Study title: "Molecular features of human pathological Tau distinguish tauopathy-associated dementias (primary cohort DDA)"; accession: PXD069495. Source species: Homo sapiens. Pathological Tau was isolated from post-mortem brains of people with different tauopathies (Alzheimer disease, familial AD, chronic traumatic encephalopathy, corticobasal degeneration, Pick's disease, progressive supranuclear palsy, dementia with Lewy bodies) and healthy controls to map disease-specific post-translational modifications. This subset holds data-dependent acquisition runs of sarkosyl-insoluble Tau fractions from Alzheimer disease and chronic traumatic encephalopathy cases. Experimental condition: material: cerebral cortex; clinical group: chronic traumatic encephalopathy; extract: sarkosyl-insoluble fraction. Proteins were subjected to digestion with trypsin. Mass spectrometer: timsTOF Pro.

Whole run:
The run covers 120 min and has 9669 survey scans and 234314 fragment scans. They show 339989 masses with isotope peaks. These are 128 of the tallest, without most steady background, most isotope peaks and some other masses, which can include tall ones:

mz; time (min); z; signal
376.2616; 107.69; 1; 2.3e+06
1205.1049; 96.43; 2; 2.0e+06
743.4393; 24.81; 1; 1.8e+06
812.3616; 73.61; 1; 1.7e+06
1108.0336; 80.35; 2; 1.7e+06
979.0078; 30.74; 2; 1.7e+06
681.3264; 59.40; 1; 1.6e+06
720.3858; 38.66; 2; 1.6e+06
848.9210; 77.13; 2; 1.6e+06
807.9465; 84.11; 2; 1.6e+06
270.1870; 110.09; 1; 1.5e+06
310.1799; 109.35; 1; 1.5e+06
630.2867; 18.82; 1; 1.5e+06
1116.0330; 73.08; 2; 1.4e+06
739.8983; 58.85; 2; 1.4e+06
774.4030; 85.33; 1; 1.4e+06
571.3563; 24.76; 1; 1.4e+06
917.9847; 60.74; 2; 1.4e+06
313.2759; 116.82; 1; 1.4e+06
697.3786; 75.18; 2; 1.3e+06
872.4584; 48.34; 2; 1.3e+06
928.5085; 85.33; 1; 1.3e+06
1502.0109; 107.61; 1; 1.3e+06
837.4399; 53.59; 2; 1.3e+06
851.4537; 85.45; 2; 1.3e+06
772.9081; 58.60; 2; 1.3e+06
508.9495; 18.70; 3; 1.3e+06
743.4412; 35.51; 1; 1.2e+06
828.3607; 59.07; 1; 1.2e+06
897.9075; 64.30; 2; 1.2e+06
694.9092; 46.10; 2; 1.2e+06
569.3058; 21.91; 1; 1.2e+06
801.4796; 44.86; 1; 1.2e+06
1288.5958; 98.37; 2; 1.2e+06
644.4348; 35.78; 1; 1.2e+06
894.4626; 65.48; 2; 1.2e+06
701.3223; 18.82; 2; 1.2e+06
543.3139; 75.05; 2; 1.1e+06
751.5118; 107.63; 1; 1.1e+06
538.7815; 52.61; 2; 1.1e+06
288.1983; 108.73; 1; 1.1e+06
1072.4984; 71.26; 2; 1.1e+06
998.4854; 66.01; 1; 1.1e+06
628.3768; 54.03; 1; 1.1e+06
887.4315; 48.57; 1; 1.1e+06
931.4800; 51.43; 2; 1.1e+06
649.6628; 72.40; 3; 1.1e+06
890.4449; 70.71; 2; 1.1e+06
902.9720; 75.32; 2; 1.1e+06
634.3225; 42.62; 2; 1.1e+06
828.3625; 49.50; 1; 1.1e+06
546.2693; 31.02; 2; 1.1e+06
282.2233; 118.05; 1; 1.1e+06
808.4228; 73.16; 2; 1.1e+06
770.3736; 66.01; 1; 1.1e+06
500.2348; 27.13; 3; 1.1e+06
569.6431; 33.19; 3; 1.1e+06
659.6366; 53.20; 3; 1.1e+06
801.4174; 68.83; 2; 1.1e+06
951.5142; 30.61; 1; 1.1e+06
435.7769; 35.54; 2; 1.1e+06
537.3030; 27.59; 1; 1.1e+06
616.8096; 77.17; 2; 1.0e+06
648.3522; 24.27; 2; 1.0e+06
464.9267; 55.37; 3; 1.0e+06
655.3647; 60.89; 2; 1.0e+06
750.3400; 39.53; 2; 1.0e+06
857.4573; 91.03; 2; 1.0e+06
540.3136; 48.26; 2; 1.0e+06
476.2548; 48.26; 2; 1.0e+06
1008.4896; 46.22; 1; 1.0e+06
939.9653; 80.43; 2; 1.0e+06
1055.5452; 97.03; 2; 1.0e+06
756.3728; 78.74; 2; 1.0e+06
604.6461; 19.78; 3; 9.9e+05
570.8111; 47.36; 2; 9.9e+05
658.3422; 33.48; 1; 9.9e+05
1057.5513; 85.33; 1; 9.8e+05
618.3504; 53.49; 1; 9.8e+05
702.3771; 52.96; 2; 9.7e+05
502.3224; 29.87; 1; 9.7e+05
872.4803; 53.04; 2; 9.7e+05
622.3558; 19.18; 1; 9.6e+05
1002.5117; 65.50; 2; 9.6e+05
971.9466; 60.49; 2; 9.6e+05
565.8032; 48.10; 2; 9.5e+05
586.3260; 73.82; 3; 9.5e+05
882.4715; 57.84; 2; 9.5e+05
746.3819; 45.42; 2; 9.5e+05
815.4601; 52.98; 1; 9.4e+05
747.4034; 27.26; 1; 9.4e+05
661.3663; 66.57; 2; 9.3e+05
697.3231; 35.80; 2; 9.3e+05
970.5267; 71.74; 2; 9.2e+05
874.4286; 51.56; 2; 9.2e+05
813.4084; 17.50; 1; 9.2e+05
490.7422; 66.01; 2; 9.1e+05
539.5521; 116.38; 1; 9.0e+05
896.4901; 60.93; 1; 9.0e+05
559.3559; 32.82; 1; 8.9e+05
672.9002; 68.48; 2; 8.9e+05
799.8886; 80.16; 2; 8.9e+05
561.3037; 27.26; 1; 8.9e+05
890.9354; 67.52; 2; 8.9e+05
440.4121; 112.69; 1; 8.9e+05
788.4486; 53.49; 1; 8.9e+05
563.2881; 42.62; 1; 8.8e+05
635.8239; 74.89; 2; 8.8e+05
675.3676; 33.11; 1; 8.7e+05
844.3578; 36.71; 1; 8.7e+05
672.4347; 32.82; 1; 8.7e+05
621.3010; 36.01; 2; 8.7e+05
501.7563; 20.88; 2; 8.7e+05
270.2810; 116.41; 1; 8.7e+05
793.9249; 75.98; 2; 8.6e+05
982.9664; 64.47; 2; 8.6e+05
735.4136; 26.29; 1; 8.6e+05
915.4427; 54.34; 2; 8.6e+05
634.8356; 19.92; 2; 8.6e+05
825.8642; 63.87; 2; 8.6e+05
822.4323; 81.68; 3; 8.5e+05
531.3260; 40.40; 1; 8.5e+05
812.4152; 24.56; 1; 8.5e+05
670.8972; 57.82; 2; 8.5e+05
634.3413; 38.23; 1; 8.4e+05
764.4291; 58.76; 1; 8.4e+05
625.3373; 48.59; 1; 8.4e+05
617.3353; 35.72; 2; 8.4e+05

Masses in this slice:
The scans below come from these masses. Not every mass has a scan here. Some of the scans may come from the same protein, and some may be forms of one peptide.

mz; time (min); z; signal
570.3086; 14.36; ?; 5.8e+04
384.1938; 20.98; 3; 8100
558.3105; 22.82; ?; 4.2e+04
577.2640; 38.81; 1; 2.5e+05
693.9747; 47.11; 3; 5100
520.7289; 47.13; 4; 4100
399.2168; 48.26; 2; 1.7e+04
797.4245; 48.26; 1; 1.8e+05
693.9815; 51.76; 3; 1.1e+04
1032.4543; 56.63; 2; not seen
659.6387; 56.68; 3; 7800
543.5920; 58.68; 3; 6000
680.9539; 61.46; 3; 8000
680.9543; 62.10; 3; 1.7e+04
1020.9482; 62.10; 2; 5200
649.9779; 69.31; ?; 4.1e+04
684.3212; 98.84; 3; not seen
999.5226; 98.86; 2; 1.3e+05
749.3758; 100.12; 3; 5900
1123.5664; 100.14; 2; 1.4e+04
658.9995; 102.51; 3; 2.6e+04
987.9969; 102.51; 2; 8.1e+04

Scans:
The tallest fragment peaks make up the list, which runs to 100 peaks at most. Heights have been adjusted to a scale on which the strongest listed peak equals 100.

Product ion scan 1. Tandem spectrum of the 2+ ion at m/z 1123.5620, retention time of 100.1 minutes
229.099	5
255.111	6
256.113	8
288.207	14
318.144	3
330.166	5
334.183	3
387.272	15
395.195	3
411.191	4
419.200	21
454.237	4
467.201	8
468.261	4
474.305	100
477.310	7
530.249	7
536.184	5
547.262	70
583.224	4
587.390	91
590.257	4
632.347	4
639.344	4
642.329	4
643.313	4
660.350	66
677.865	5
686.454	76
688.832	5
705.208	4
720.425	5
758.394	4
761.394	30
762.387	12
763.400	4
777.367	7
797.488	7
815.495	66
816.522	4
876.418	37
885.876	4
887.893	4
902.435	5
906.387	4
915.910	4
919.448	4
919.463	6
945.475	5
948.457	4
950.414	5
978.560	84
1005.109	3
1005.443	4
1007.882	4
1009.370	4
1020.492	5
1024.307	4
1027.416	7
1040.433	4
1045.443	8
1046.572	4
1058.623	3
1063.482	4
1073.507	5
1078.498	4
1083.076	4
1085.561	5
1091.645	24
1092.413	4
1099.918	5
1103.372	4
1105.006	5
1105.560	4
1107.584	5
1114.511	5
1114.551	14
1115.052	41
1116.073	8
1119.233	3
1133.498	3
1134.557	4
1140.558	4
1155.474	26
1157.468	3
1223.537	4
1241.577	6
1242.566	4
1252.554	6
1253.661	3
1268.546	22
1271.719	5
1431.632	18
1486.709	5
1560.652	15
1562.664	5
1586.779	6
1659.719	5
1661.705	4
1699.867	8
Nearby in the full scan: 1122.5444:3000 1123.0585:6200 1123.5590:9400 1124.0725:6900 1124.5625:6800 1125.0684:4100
Candidates, best first:
* DRFQLTDC(triox)QIYEVLSVIR | 0.90
Protein: Dihydropyrimidinase-related protein 2 (DPYSL2, Q16555)
Fragment assignments: y2 = 288.207; y3 = 387.272; y4 = 474.305; y5 = 587.390; y6 = 686.454; y7 = 815.495; y8 = 978.560; y9 = 1091.645; y13 = 1586.779; y14 = 1699.867; b3 = 419.200; b4 = 547.262; b5 = 660.350; b6 = 761.394; b7 = 876.418; b8 = 1027.416; b9 = 1155.474; b10 = 1268.546; b11 = 1431.632; b12 = 1560.652; b13 = 1659.719; y7-H2O = 797.488; b2-NH3 = 255.111; b5-H2O = 642.329; b5-NH3 = 643.313; precursor-H2O++ = 1114.551; precursor-NH3++ = 1115.052; internal LTD = 330.166

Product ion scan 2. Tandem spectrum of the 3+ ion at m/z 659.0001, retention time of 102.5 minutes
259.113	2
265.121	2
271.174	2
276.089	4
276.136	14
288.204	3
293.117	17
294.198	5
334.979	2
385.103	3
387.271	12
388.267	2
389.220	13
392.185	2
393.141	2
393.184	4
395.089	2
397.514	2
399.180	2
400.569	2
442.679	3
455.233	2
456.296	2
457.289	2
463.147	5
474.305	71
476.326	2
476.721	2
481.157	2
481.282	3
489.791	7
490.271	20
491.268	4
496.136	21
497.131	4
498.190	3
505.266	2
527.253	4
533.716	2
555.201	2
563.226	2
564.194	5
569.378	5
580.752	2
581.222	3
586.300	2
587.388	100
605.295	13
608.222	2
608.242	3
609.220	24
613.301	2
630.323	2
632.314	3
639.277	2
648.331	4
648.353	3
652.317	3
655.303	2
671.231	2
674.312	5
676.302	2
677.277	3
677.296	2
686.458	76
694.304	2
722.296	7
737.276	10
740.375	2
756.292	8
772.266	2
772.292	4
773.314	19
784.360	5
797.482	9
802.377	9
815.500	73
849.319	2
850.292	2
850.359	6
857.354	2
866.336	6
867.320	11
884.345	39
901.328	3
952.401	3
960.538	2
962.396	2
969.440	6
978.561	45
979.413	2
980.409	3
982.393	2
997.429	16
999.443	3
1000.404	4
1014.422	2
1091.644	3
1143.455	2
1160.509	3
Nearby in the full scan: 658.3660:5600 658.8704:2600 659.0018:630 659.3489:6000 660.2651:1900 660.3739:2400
Compared with scan 1, the neutral mass is about 271.13 Da lighter. Shared peaks include that scan's y2, y3, y4, y5, y6, y7, y8 and y9. Shifted by that mass: that scan's b4 to 276.136 (b2 here), b5 to 389.220 (b3 here), b6 to 490.271 (b4 here), b7 to 605.295 (b5 here), b8 to 756.292 (b6 here).
Candidates, best first:
* FQLTDC(triox)QIYEVLSVIR | 0.90
Protein: Dihydropyrimidinase-related protein 2 (DPYSL2, Q16555)
Fragment assignments: y2 = 288.204; y3 = 387.271; y4 = 474.305; y5 = 587.388; y5++ = 294.198; y6 = 686.458; y7 = 815.500; y8 = 978.561; y8++ = 489.791; y9 = 1091.644; b2 = 276.136; b3 = 389.220; b4 = 490.271; b5 = 605.295; b6 = 756.292; b7 = 884.345; b8 = 997.429; b9 = 1160.509; y2-NH3 = 271.174; y4-H2O = 456.296; y5-H2O = 569.378; y7-H2O = 797.482; y8-H2O = 960.538; b7-H2O = 866.336; b7-NH3 = 867.320; b8-H2O = 979.413; b8-NH3 = 980.409; b9-NH3 = 1143.455; a8 = 969.440; internal YEV = 392.185; internal DC(triox)Q = 395.089; internal TDC(triox)Q = 496.136; internal IYEV = 505.266

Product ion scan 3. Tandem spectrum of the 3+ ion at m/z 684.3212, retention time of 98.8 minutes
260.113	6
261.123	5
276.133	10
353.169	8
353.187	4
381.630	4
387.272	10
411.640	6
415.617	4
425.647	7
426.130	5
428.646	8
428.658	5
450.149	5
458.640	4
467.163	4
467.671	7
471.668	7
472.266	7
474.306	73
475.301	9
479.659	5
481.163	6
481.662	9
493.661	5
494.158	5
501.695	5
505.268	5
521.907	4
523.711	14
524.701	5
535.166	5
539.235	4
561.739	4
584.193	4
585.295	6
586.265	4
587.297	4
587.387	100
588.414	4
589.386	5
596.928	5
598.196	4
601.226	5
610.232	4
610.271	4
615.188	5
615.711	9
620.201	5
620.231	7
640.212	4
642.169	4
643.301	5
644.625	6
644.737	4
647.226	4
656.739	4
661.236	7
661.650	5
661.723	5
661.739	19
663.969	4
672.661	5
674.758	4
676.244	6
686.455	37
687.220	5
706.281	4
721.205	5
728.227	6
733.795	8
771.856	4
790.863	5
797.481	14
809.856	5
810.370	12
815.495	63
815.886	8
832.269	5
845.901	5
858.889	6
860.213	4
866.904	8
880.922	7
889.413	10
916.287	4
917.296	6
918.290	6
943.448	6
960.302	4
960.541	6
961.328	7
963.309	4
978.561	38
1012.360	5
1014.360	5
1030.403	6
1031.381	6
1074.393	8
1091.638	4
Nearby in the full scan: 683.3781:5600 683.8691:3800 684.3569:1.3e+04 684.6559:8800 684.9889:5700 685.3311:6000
Relative to scan 2, this peptide measures about 75.96 Da heavier. The peaks in common include scan 2's b2, y3, y4, y5, y6, y7, y8 and y9. Shifted by that mass: scan 2's b7 to 960.302.
Candidates, best first:
* FQLTDC(pam)QIYEVLSVIR, carrying an iron(III) ion in place of three protons (+52.911 Da) at an undetermined site | 0.90
Protein: Dihydropyrimidinase-related protein 2 (DPYSL2, Q16555)
Fragment assignments: y3 = 387.272; y4 = 474.306; y5 = 587.387; y6 = 686.455; y7 = 815.495; y8 = 978.561; y9 = 1091.638; b2 = 276.133; b7 = 960.302; y7-H2O = 797.481; y8-H2O = 960.541; y15-H2O++ = 943.448; internal IYEV = 505.268

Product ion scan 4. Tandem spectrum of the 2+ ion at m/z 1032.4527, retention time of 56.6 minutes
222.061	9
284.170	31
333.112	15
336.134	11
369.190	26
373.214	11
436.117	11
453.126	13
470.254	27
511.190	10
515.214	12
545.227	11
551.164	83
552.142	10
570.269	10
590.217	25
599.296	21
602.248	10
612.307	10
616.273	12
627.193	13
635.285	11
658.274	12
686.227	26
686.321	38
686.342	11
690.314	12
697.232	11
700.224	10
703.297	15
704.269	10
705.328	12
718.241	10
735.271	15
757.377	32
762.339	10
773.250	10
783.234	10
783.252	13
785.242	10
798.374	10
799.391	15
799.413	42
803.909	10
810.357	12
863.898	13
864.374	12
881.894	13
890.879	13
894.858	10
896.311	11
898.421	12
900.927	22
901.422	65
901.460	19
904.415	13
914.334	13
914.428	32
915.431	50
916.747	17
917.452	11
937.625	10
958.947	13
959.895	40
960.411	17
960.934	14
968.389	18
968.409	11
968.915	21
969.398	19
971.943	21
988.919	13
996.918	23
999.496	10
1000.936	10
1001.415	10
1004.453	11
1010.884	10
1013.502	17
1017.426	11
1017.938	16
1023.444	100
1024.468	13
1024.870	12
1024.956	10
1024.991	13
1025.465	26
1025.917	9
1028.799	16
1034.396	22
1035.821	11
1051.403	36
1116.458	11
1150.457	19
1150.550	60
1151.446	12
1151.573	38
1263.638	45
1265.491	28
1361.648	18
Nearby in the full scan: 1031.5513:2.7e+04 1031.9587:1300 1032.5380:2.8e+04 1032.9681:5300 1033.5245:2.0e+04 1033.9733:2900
Candidates, best first:
* SC(pam)C(pam)DYSLHVDISEWHK | 0.99
Protein: Dihydropyrimidinase-related protein 2 (DPYSL2, Q16555)
Fragment assignments: y2 = 284.170; y3 = 470.254; y4 = 599.296; y5 = 686.321; y6 = 799.413; y7 = 914.428; y8 = 1013.502; y9 = 1150.550; y10 = 1263.638; y12++ = 757.377; y15++ = 988.919; b4 = 551.164; b7 = 914.334; b8 = 1051.403; b9 = 1150.457; b10 = 1265.491; b14++ = 890.879; b6-H2O = 783.252; b7-H2O = 896.311; precursor-H2O++ = 1023.444

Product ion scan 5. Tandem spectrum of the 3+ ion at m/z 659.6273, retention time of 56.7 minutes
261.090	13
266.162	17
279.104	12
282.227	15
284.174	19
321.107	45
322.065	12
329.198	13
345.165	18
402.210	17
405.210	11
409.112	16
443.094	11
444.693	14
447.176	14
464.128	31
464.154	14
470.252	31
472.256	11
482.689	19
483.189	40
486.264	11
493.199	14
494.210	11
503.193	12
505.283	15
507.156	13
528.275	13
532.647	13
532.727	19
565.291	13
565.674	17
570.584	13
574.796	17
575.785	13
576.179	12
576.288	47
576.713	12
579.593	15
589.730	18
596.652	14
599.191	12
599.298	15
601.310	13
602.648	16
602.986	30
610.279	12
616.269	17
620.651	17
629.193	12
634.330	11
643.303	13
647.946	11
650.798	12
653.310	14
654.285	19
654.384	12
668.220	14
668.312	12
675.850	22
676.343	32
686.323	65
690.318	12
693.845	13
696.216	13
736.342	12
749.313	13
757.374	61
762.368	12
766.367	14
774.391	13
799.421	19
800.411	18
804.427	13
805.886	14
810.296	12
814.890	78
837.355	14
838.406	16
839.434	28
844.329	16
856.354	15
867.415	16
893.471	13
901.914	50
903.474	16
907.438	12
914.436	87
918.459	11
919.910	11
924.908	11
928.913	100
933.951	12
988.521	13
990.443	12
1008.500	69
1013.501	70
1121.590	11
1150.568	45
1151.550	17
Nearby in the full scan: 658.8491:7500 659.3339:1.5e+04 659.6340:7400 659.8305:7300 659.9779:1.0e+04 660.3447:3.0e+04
Relative to scan 4, this peptide measures about 87.03 Da lighter. Recurring here: scan 4's y3, y4, y5, y6, y7, y8, y9 and y12++. Shifted by that mass: scan 4's b4 to 464.128 (b3 here).
Candidates, best first:
* C(pam)C(pam)DYSLHVDISEWHK | 0.99
Protein: Dihydropyrimidinase-related protein 2 (DPYSL2, Q16555)
Fragment assignments: y2 = 284.174; y3 = 470.252; y4 = 599.298; y5 = 686.323; y6 = 799.421; y7 = 914.436; y8 = 1013.501; y9 = 1150.568; y9++ = 575.785; y11++ = 675.850; y12++ = 757.374; y13++ = 814.890; y14++ = 901.914; b3 = 464.128; b7++ = 482.689; b9++ = 589.730; y2-H2O = 266.162; y5-H2O = 668.312; y13-H2O++ = 805.886; b5-H2O = 696.216; a2 = 321.107

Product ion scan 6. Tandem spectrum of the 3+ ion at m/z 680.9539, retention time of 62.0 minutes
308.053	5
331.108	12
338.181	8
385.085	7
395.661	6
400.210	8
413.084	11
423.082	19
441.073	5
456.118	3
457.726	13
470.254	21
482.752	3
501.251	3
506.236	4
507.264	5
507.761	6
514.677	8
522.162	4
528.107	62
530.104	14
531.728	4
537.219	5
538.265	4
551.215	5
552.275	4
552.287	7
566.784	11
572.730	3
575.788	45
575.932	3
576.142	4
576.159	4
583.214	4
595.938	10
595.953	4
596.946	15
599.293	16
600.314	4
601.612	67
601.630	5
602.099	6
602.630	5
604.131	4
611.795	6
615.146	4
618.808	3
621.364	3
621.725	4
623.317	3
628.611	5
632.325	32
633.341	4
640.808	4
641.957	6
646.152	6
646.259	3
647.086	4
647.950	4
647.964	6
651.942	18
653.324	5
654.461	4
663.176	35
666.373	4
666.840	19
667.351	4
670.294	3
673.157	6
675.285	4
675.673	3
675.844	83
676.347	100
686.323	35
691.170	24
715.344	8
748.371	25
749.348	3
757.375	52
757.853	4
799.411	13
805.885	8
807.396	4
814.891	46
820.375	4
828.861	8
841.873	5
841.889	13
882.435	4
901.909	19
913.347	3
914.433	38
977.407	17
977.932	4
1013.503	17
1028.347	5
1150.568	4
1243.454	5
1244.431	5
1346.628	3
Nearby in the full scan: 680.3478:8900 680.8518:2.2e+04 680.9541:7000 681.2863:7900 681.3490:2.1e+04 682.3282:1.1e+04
Against scan 4, the neutral mass is about 23.05 Da lighter. The peaks in common include that scan's y3, y4, y5, y6, y7, y8, y9 and y12++. Moved by the same mass, divided by the ion's charge: that scan's b4 to 528.107, b8 to 1028.347, y15++ to 977.407.
Candidates, best first:
* SC(triox)C(pam)DYSLHVDISEWHK | 0.90
Protein: Dihydropyrimidinase-related protein 2 (DPYSL2, Q16555)
Fragment assignments: y3 = 470.254; y4 = 599.293; y5 = 686.323; y6 = 799.411; y6++ = 400.210; y7 = 914.433; y7++ = 457.726; y8 = 1013.503; y8++ = 507.264; y9 = 1150.568; y9++ = 575.788; y10++ = 632.325; y11++ = 675.844; y12++ = 757.375; y13++ = 814.891; y14++ = 901.909; y14+++ = 601.612; y15++ = 977.407; y15+++ = 651.942; b3 = 413.084; b4 = 528.107; b5 = 691.170; b8 = 1028.347; b8++ = 514.677; b10++ = 621.725; y9-H2O++ = 566.784; y10-H2O++ = 623.317; y11-H2O++ = 666.840; y12-H2O++ = 748.371; y13-H2O++ = 805.885; b5-H2O = 673.157; a3 = 385.085; a5 = 663.176; precursor-NH3+++ = 675.285; internal SLH = 338.181; internal C(triox)C(pam)D = 441.073; y8++ isotope = 507.761; y11++ isotope = 676.347

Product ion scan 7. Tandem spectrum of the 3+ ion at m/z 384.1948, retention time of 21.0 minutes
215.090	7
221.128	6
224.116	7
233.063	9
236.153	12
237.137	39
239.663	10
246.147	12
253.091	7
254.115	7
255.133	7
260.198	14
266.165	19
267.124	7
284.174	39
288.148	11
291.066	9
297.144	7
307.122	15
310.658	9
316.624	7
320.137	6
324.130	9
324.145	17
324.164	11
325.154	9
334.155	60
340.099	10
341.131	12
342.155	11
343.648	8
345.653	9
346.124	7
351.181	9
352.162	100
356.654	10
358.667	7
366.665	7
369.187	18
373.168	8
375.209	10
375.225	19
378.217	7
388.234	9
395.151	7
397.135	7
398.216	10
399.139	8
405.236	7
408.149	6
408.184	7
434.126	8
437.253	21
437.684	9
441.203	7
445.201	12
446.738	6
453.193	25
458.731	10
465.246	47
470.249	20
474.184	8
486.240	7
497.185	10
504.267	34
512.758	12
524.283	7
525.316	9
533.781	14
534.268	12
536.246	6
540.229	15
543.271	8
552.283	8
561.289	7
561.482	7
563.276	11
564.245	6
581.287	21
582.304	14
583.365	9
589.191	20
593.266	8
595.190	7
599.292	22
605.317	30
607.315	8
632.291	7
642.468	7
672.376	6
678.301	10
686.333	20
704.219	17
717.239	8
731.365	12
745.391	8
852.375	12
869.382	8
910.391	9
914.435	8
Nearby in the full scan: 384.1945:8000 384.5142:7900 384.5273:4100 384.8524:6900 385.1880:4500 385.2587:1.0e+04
Compared with scan 5, the neutral mass is about 826.30 Da lighter. Recurring here: scan 5's y2, y3, y4, y5 and y7.
Candidates, best first:
* HVDISEWHK | 0.99
Protein: Dihydropyrimidinase-related protein 2 (DPYSL2, Q16555)
Fragment assignments: y2 = 284.174; y3 = 470.249; y4 = 599.292; y5 = 686.333; y7 = 914.435; b2 = 237.137; b3 = 352.162; b4 = 465.246; b5 = 552.283; y4-H2O = 581.287; b3-H2O = 334.155; b5-H2O = 534.268; a3 = 324.164; a4 = 437.253; a5 = 524.283

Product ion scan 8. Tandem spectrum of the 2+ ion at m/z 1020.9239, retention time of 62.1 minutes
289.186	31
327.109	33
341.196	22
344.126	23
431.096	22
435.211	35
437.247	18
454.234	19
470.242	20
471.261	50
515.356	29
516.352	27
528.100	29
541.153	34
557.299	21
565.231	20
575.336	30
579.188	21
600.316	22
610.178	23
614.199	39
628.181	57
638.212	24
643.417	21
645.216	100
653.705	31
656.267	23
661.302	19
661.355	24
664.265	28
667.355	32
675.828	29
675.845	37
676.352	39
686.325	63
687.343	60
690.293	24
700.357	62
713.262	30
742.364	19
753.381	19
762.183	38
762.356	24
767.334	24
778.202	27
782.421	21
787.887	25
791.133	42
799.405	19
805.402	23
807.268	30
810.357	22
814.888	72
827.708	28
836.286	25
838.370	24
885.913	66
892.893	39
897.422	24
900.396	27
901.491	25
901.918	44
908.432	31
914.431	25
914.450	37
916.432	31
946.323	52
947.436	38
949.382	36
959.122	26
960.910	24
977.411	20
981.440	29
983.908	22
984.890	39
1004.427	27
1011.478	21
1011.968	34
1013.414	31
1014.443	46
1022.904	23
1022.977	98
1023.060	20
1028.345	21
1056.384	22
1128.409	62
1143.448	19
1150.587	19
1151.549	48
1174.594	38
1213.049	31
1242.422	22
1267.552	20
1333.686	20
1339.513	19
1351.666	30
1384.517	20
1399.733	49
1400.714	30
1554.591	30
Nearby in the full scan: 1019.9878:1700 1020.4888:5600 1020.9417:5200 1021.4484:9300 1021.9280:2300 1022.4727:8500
Candidates, best first:
* SC(triox)C(pam)DYSLHVDISEWHK | 0.40
Protein: Dihydropyrimidinase-related protein 2 (DPYSL2, Q16555), if the peptide is right
Fragment assignments: y3 = 470.242; y5 = 686.325; y6 = 799.405; y7 = 914.431; y11++ = 675.845; y13++ = 814.888; y14++ = 901.918; y15++ = 977.411; b4 = 528.100; b6 = 778.202; b8 = 1028.345; b10 = 1242.422; y7-NH3 = 897.422; y14-H2O++ = 892.893; y11++ isotope = 676.352

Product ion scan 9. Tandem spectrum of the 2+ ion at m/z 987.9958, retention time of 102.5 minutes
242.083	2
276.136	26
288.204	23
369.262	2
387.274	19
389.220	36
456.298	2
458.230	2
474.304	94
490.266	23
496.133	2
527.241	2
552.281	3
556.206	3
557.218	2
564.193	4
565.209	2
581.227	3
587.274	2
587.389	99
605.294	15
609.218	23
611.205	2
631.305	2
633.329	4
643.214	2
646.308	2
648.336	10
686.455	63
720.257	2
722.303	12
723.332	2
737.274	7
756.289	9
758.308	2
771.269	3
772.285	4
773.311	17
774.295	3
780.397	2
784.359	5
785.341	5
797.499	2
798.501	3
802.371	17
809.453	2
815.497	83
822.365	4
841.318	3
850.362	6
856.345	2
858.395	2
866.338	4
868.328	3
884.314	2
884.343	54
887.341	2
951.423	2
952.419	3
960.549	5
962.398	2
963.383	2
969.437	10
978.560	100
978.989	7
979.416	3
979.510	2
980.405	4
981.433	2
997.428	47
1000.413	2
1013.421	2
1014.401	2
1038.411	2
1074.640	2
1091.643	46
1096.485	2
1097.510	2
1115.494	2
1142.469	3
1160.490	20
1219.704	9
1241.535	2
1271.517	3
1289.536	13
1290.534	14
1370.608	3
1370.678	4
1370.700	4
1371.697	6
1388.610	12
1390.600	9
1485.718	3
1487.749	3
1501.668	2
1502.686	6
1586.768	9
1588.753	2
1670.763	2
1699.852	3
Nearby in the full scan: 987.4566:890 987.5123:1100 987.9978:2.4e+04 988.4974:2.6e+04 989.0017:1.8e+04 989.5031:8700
The same neutral mass as scan 2, in a different charge state and at about the same time. The peaks in common include that scan's y2, y3, y4, y5, y6, y7, y8 and y9.
Candidates, best first:
* FQLTDC(triox)QIYEVLSVIR | 0.90
Protein: Dihydropyrimidinase-related protein 2 (DPYSL2, Q16555)
Fragment assignments: y2 = 288.204; y3 = 387.274; y4 = 474.304; y5 = 587.389; y6 = 686.455; y7 = 815.497; y8 = 978.560; y9 = 1091.643; y10 = 1219.704; y11 = 1370.700; y12 = 1485.718; y13 = 1586.768; y14 = 1699.852; b2 = 276.136; b3 = 389.220; b4 = 490.266; b5 = 605.294; b6 = 756.289; b7 = 884.343; b8 = 997.428; b9 = 1160.490; b10 = 1289.536; b11 = 1388.610; b12 = 1501.668; y3-H2O = 369.262; y4-H2O = 456.298; y7-H2O = 797.499; y8-H2O = 960.549; b5-H2O = 587.274; b7-H2O = 866.338; b8-H2O = 979.416; b8-NH3 = 980.405; b9-H2O = 1142.469; b10-H2O = 1271.517; b11-H2O = 1370.608; b14-NH3 = 1670.763; a7 = 856.345; a8 = 969.437; precursor-H2O++ = 978.989; internal TDC(triox)Q = 496.133; internal C(triox)QIY = 556.206; b10 isotope = 1290.534; y11 isotope = 1371.697

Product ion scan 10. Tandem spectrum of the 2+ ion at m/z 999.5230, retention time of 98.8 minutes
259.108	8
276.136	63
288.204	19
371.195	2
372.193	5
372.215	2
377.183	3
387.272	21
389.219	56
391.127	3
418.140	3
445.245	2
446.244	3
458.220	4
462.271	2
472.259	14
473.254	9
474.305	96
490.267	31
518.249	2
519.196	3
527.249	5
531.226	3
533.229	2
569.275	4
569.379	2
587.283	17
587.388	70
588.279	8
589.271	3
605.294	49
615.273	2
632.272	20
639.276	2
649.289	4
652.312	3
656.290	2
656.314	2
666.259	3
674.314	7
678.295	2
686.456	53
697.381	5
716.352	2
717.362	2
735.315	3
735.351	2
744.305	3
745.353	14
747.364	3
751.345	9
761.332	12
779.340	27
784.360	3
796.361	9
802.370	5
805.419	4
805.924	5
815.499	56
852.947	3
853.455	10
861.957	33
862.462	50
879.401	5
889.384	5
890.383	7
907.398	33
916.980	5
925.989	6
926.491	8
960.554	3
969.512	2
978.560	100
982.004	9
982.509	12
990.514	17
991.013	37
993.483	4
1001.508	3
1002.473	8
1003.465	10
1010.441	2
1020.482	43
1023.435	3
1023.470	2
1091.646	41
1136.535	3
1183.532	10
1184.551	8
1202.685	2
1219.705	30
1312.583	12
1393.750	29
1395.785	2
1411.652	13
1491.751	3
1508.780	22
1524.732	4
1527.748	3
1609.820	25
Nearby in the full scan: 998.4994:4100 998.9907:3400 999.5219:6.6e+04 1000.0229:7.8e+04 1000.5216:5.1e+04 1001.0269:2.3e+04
Against scan 2, the neutral mass is about 23.05 Da heavier. Shared peaks include scan 2's y2, y3, y4, y5, y6, y7, y8 and y9. Moved by the same mass: that scan's b6 to 779.340, b7 to 907.398, b8 to 1020.482.
Candidates, best first:
* FQLTDC(pam)QIYEVLSVIR | 0.99
Protein: Dihydropyrimidinase-related protein 2 (DPYSL2, Q16555)
Fragment assignments: y2 = 288.204; y3 = 387.272; y4 = 474.305; y5 = 587.388; y6 = 686.456; y7 = 815.499; y8 = 978.560; y9 = 1091.646; y10 = 1219.705; y11 = 1393.750; y11++ = 697.381; y12 = 1508.780; y13 = 1609.820; y13++ = 805.419; y14++ = 861.957; y15++ = 925.989; b2 = 276.136; b3 = 389.219; b4 = 490.267; b5 = 605.294; b6 = 779.340; b7 = 907.398; b8 = 1020.482; b10 = 1312.583; b11 = 1411.652; b12 = 1524.732; y5-H2O = 569.379; y8-H2O = 960.554; y10-NH3 = 1202.685; y12-NH3 = 1491.751; y14-H2O++ = 852.947; y15-H2O++ = 916.980; b2-NH3 = 259.108; b3-NH3 = 372.193; b4-H2O = 472.259; b5-H2O = 587.283; b6-H2O = 761.332; b7-H2O = 889.384; b8-H2O = 1002.473; b8-NH3 = 1003.465; a4 = 462.271; a6 = 751.345; a7 = 879.401; precursor-H2O++ = 990.514; precursor-NH3++ = 991.013; internal TDC(pam) = 391.127; internal DC(pam)Q = 418.140; internal DC(pam)QI = 531.226; y13++ isotope = 805.924; y14++ isotope = 862.462; y15++ isotope = 926.491

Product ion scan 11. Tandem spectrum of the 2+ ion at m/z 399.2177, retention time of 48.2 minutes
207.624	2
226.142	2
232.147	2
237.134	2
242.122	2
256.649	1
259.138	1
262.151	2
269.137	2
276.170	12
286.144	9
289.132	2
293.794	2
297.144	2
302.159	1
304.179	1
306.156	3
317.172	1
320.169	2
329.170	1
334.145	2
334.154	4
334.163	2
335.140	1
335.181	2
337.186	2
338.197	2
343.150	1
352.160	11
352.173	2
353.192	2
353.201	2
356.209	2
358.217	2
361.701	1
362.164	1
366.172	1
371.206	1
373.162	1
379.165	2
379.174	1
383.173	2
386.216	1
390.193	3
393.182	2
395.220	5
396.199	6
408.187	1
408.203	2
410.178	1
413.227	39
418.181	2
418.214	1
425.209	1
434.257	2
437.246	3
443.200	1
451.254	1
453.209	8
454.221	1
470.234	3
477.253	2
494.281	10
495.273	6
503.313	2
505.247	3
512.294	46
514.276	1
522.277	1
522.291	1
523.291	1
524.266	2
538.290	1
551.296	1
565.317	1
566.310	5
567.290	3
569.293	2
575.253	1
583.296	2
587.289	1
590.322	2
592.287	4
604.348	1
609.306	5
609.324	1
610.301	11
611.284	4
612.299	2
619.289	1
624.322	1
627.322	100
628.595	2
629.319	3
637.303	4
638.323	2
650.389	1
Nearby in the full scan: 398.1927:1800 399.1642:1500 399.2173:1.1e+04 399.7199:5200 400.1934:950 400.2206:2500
Candidates, best first:
* GIDVHTR | 0.85
Protein: Dihydropyrimidinase-related protein 2 (DPYSL2, Q16555)
Fragment assignments: y2 = 276.170; y3 = 413.227; y4 = 512.294; y4++ = 256.649; y5 = 627.322; b3 = 286.144; b5 = 522.277; y2-NH3 = 259.138; y3-H2O = 395.220; y3-NH3 = 396.199; y4-H2O = 494.281; y4-NH3 = 495.273; y5-H2O = 609.306; y5-NH3 = 610.301; y6-H2O++ = 361.701; internal VH = 237.134; internal DVH = 352.160; internal DVHT = 453.209

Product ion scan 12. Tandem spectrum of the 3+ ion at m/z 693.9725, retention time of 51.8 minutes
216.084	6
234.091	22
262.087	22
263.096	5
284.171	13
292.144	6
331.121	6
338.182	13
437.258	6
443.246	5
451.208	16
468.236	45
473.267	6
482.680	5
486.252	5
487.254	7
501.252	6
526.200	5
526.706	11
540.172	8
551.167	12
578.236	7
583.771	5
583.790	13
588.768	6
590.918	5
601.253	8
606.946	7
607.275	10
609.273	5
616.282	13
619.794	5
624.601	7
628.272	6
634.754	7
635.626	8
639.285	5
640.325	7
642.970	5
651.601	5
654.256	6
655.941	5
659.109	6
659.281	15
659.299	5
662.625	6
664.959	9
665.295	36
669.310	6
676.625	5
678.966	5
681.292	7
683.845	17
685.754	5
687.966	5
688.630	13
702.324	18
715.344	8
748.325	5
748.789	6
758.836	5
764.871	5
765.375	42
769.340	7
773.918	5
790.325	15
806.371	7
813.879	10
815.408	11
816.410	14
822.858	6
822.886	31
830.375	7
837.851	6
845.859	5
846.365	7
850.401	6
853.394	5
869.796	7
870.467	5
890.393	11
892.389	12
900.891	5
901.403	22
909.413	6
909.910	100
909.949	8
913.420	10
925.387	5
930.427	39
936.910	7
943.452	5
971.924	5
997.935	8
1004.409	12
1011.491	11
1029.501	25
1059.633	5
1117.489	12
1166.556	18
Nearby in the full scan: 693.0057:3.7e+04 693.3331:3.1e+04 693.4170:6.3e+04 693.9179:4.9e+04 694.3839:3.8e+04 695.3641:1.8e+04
Compared with scan 4, the neutral mass is about 16.00 Da heavier. Recurring here: that scan's b4 and y2. Moved by the same mass: scan 4's y3 to 486.252, y5 to 702.324, y6 to 815.408, y7 to 930.427, y8 to 1029.501.
Candidates, best first:
* SC(pam)C(pam)DYSLHVDISEW(ox)HK | 0.90
Protein: Dihydropyrimidinase-related protein 2 (DPYSL2, Q16555)
Fragment assignments: y2 = 284.171; y3 = 486.252; y5 = 702.324; y6 = 815.408; y7 = 930.427; y8 = 1029.501; y9 = 1166.556; y9++ = 583.790; y10++ = 640.325; y11++ = 683.845; y12++ = 765.375; y13++ = 822.886; y14++ = 909.910; y14+++ = 606.946; y15+++ = 664.959; b2 = 262.087; b4 = 551.167; b8++ = 526.200; y3-H2O = 468.236; y7-NH3 = 913.420; y8-H2O = 1011.491; y13-H2O++ = 813.879; y14-H2O++ = 900.891; y14-NH3++ = 901.403; a2 = 234.091; precursor-H2O+++ = 687.966; internal SLH = 338.182; y14+++ isotope = 607.275

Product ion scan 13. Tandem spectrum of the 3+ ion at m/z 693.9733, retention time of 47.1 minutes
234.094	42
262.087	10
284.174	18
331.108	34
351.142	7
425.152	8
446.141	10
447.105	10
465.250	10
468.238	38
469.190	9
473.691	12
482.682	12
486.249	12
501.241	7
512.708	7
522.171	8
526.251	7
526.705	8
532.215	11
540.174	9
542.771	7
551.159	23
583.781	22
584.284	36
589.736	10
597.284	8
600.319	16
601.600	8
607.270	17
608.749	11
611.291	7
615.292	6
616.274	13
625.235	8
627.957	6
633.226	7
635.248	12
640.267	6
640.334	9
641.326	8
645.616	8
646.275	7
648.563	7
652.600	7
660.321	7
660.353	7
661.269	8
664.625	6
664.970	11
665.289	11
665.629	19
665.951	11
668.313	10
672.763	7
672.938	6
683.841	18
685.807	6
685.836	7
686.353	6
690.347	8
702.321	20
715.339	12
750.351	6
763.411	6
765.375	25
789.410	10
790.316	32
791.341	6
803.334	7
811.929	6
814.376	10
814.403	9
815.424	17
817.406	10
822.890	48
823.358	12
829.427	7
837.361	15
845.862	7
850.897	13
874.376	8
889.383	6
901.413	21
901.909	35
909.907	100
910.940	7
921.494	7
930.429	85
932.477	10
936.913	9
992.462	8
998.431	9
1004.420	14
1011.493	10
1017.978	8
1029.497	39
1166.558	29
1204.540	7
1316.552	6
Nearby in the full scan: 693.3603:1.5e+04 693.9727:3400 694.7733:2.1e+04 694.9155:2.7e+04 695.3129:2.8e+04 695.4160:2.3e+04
Same precursor as scan 12, but 5 min earlier. The peaks in common include scan 12's y8, y9, y9++, y10++, y11++, y12++, y13++ and y14++.
Candidates, best first:
* SC(pam)C(pam)DYSLHVDISEW(ox)HK | 0.90
Protein: Dihydropyrimidinase-related protein 2 (DPYSL2, Q16555)
Fragment assignments: y2 = 284.174; y3 = 486.249; y4 = 615.292; y5 = 702.321; y7 = 930.429; y8 = 1029.497; y9 = 1166.558; y9++ = 583.781; y10++ = 640.334; y11++ = 683.841; y12++ = 765.375; y13++ = 822.890; y14++ = 909.907; b2 = 262.087; b4 = 551.159; y3-H2O = 468.238; y4-H2O = 597.284; y8-H2O = 1011.493; y13-NH3++ = 814.376; y14-NH3++ = 901.413; a2 = 234.094; internal C(pam)DYS = 540.174; y14-NH3++ isotope = 901.909

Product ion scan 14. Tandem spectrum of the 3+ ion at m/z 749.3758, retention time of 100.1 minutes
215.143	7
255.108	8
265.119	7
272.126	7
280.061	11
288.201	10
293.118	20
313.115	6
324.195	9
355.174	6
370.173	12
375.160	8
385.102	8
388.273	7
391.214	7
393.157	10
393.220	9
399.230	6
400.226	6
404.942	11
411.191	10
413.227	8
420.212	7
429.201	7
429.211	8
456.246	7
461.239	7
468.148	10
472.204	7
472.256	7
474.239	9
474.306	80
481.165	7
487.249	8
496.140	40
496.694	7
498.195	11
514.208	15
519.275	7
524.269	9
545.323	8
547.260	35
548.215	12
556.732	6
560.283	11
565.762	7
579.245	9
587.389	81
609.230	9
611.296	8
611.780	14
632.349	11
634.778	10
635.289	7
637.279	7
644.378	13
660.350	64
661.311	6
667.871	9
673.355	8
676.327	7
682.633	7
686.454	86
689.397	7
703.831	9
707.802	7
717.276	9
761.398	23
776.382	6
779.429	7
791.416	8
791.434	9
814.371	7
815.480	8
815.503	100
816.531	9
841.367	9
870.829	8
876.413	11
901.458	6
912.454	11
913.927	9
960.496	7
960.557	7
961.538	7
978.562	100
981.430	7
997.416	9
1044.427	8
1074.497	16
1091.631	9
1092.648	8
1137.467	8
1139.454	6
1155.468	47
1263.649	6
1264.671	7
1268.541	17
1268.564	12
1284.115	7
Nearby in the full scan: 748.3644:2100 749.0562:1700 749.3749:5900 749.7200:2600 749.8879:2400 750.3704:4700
The same neutral mass as scan 1, in a different charge state and at about the same time. Shared peaks include that scan's b10, y2, y4, y5, y6, y7, y8 and y9.
Candidates, best first:
* DRFQLTDC(triox)QIYEVLSVIR | 0.90
Protein: Dihydropyrimidinase-related protein 2 (DPYSL2, Q16555)
Fragment assignments: y2 = 288.201; y4 = 474.306; y5 = 587.389; y6 = 686.454; y7 = 815.503; y8 = 978.562; y9 = 1091.631; b4 = 547.260; b5 = 660.350; b6 = 761.398; b7 = 876.413; b8++ = 514.208; b9 = 1155.468; b10 = 1268.564; b10++ = 634.778; y8-H2O = 960.557; y8-NH3 = 961.538; b2-NH3 = 255.108; b9-H2O = 1137.467; b11-NH3++ = 707.802; a3 = 391.214; a5 = 632.349; internal C(triox)Q = 280.061

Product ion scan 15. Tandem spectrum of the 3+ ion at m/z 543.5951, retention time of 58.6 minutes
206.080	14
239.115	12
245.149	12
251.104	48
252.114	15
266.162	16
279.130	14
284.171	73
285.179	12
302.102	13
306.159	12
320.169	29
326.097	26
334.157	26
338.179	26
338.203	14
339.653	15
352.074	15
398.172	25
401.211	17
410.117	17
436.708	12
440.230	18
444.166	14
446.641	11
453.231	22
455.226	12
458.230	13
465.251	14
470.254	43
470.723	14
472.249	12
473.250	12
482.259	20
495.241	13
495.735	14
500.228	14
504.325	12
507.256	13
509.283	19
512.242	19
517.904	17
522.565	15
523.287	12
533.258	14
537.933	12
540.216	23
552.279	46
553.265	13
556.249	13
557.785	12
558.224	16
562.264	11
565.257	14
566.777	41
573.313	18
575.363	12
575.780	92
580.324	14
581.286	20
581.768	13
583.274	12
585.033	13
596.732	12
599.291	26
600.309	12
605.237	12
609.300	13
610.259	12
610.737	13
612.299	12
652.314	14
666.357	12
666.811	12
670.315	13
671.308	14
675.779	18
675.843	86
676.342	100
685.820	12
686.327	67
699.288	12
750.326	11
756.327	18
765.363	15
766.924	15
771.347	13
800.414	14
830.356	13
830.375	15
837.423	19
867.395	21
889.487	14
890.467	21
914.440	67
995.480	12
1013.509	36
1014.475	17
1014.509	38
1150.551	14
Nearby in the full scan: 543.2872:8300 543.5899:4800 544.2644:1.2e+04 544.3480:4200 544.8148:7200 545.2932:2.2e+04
Relative to scan 5, this peptide measures about 348.10 Da lighter. Recurring here: that scan's y3, y4, y5, y7, y8, y9, y9++ and y11++.
Candidates, best first:
* DYSLHVDISEWHK | 0.99
Protein: Dihydropyrimidinase-related protein 2 (DPYSL2, Q16555)
Fragment assignments: y2 = 284.171; y3 = 470.254; y4 = 599.291; y5 = 686.327; y7 = 914.440; y8 = 1013.509; y8++ = 507.256; y9 = 1150.551; y9++ = 575.780; y11++ = 675.843; b7 = 830.375; y2-H2O = 266.162; y3-NH3 = 453.231; y4-H2O = 581.286; y8-H2O = 995.480; y9-H2O++ = 566.777; a2 = 251.104; internal SLH-H2O = 320.169; internal SLH = 338.179; internal SEWH = 540.216; y11++ isotope = 676.342; y8 isotope = 1014.509

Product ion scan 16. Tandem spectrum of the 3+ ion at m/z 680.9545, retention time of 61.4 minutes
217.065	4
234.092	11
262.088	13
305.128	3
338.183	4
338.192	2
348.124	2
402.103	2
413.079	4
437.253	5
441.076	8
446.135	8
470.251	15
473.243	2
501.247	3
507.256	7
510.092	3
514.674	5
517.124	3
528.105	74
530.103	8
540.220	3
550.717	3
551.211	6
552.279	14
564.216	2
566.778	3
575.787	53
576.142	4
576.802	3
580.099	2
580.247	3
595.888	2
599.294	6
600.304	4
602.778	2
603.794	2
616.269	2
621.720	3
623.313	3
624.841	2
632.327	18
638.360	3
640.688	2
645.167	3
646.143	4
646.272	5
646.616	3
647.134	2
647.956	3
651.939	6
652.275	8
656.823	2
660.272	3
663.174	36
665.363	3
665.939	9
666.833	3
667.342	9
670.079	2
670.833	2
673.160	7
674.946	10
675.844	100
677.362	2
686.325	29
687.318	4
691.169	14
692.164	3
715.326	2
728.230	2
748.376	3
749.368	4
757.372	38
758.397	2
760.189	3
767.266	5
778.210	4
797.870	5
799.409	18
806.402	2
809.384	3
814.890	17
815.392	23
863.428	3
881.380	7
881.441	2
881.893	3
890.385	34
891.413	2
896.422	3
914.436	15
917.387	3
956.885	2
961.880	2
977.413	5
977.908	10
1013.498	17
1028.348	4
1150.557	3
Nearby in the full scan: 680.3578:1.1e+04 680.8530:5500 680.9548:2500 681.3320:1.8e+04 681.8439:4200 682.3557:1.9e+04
Same precursor as scan 6. A modification may sit on another residue here, which would move the fragments between the two sites. The peaks in common include scan 6's y9, y9++, y10++, y11++, y12++, y13++, y15++ and y15+++.
Candidates, best first:
* SC(pam)C(triox)DYSLHVDISEWHK | 0.90
Protein: Dihydropyrimidinase-related protein 2 (DPYSL2, Q16555)
Fragment assignments: y3 = 470.251; y4 = 599.294; y5 = 686.325; y6 = 799.409; y7 = 914.436; y8 = 1013.498; y8++ = 507.256; y9 = 1150.557; y9++ = 575.787; y10++ = 632.327; y11++ = 675.844; y12++ = 757.372; y13++ = 814.890; y14++ = 890.385; y15++ = 977.413; y15+++ = 651.939; b2 = 262.088; b3 = 413.079; b4 = 528.105; b5 = 691.169; b6 = 778.210; b8 = 1028.348; b8++ = 514.674; b9++ = 564.216; b10++ = 621.720; y7-H2O = 896.422; y9-H2O++ = 566.778; y11-H2O++ = 666.833; y12-H2O++ = 748.376; y14-H2O++ = 881.380; b4-H2O = 510.092; b5-H2O = 673.160; b6-H2O = 760.189; a2 = 234.092; a5 = 663.174; precursor-H2O+++ = 674.946; internal SLH = 338.183; internal SLHV = 437.253; internal C(pam)C(triox)D = 441.076; internal YSLH = 501.247; internal C(triox)DYS = 517.124; internal SEWH = 540.220; y15+++ isotope = 652.275; y13++ isotope = 815.392; y15++ isotope = 977.908

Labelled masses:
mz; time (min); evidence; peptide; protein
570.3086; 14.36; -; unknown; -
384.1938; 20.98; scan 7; HVDISEWHK; DPYSL2
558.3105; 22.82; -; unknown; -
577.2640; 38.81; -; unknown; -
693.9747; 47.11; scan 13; SC(pam)C(pam)DYSLHVDISEW(ox)HK; DPYSL2
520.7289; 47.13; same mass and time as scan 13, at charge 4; SC(pam)C(pam)DYSLHVDISEW(ox)HK; DPYSL2
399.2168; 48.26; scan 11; GIDVHTR; DPYSL2
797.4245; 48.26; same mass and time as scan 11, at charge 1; GIDVHTR; DPYSL2
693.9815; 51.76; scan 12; SC(pam)C(pam)DYSLHVDISEW(ox)HK; DPYSL2
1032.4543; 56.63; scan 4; SC(pam)C(pam)DYSLHVDISEWHK; DPYSL2
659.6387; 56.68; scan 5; C(pam)C(pam)DYSLHVDISEWHK; DPYSL2
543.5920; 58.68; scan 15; DYSLHVDISEWHK; DPYSL2
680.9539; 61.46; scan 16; SC(pam)C(triox)DYSLHVDISEWHK; DPYSL2
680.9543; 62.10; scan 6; SC(triox)C(pam)DYSLHVDISEWHK; DPYSL2
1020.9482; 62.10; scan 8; SC(triox)C(pam)DYSLHVDISEWHK (only a guess); DPYSL2, if the peptide is right
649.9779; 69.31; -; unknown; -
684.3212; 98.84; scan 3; FQLTDC(pam)QIYEVLSVIR with an iron(III) ion in place of three protons (+52.911 Da) (unlocalised); DPYSL2
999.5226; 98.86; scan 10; FQLTDC(pam)QIYEVLSVIR; DPYSL2
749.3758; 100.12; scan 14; DRFQLTDC(triox)QIYEVLSVIR; DPYSL2
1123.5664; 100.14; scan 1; DRFQLTDC(triox)QIYEVLSVIR; DPYSL2
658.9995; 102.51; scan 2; FQLTDC(triox)QIYEVLSVIR; DPYSL2
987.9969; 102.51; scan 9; FQLTDC(triox)QIYEVLSVIR; DPYSL2

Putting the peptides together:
- Scans 1, 2, 3, 4, 5, 6, 7, 9, 10, 11, 12, 13, 14, 15 and 16: 7 peptides of Dihydropyrimidinase-related protein 2 (DPYSL2, Q16555). These scans cover residues 69-75, 131-146 and 172-189 of its 572 residues. Scan 8 may belong here too.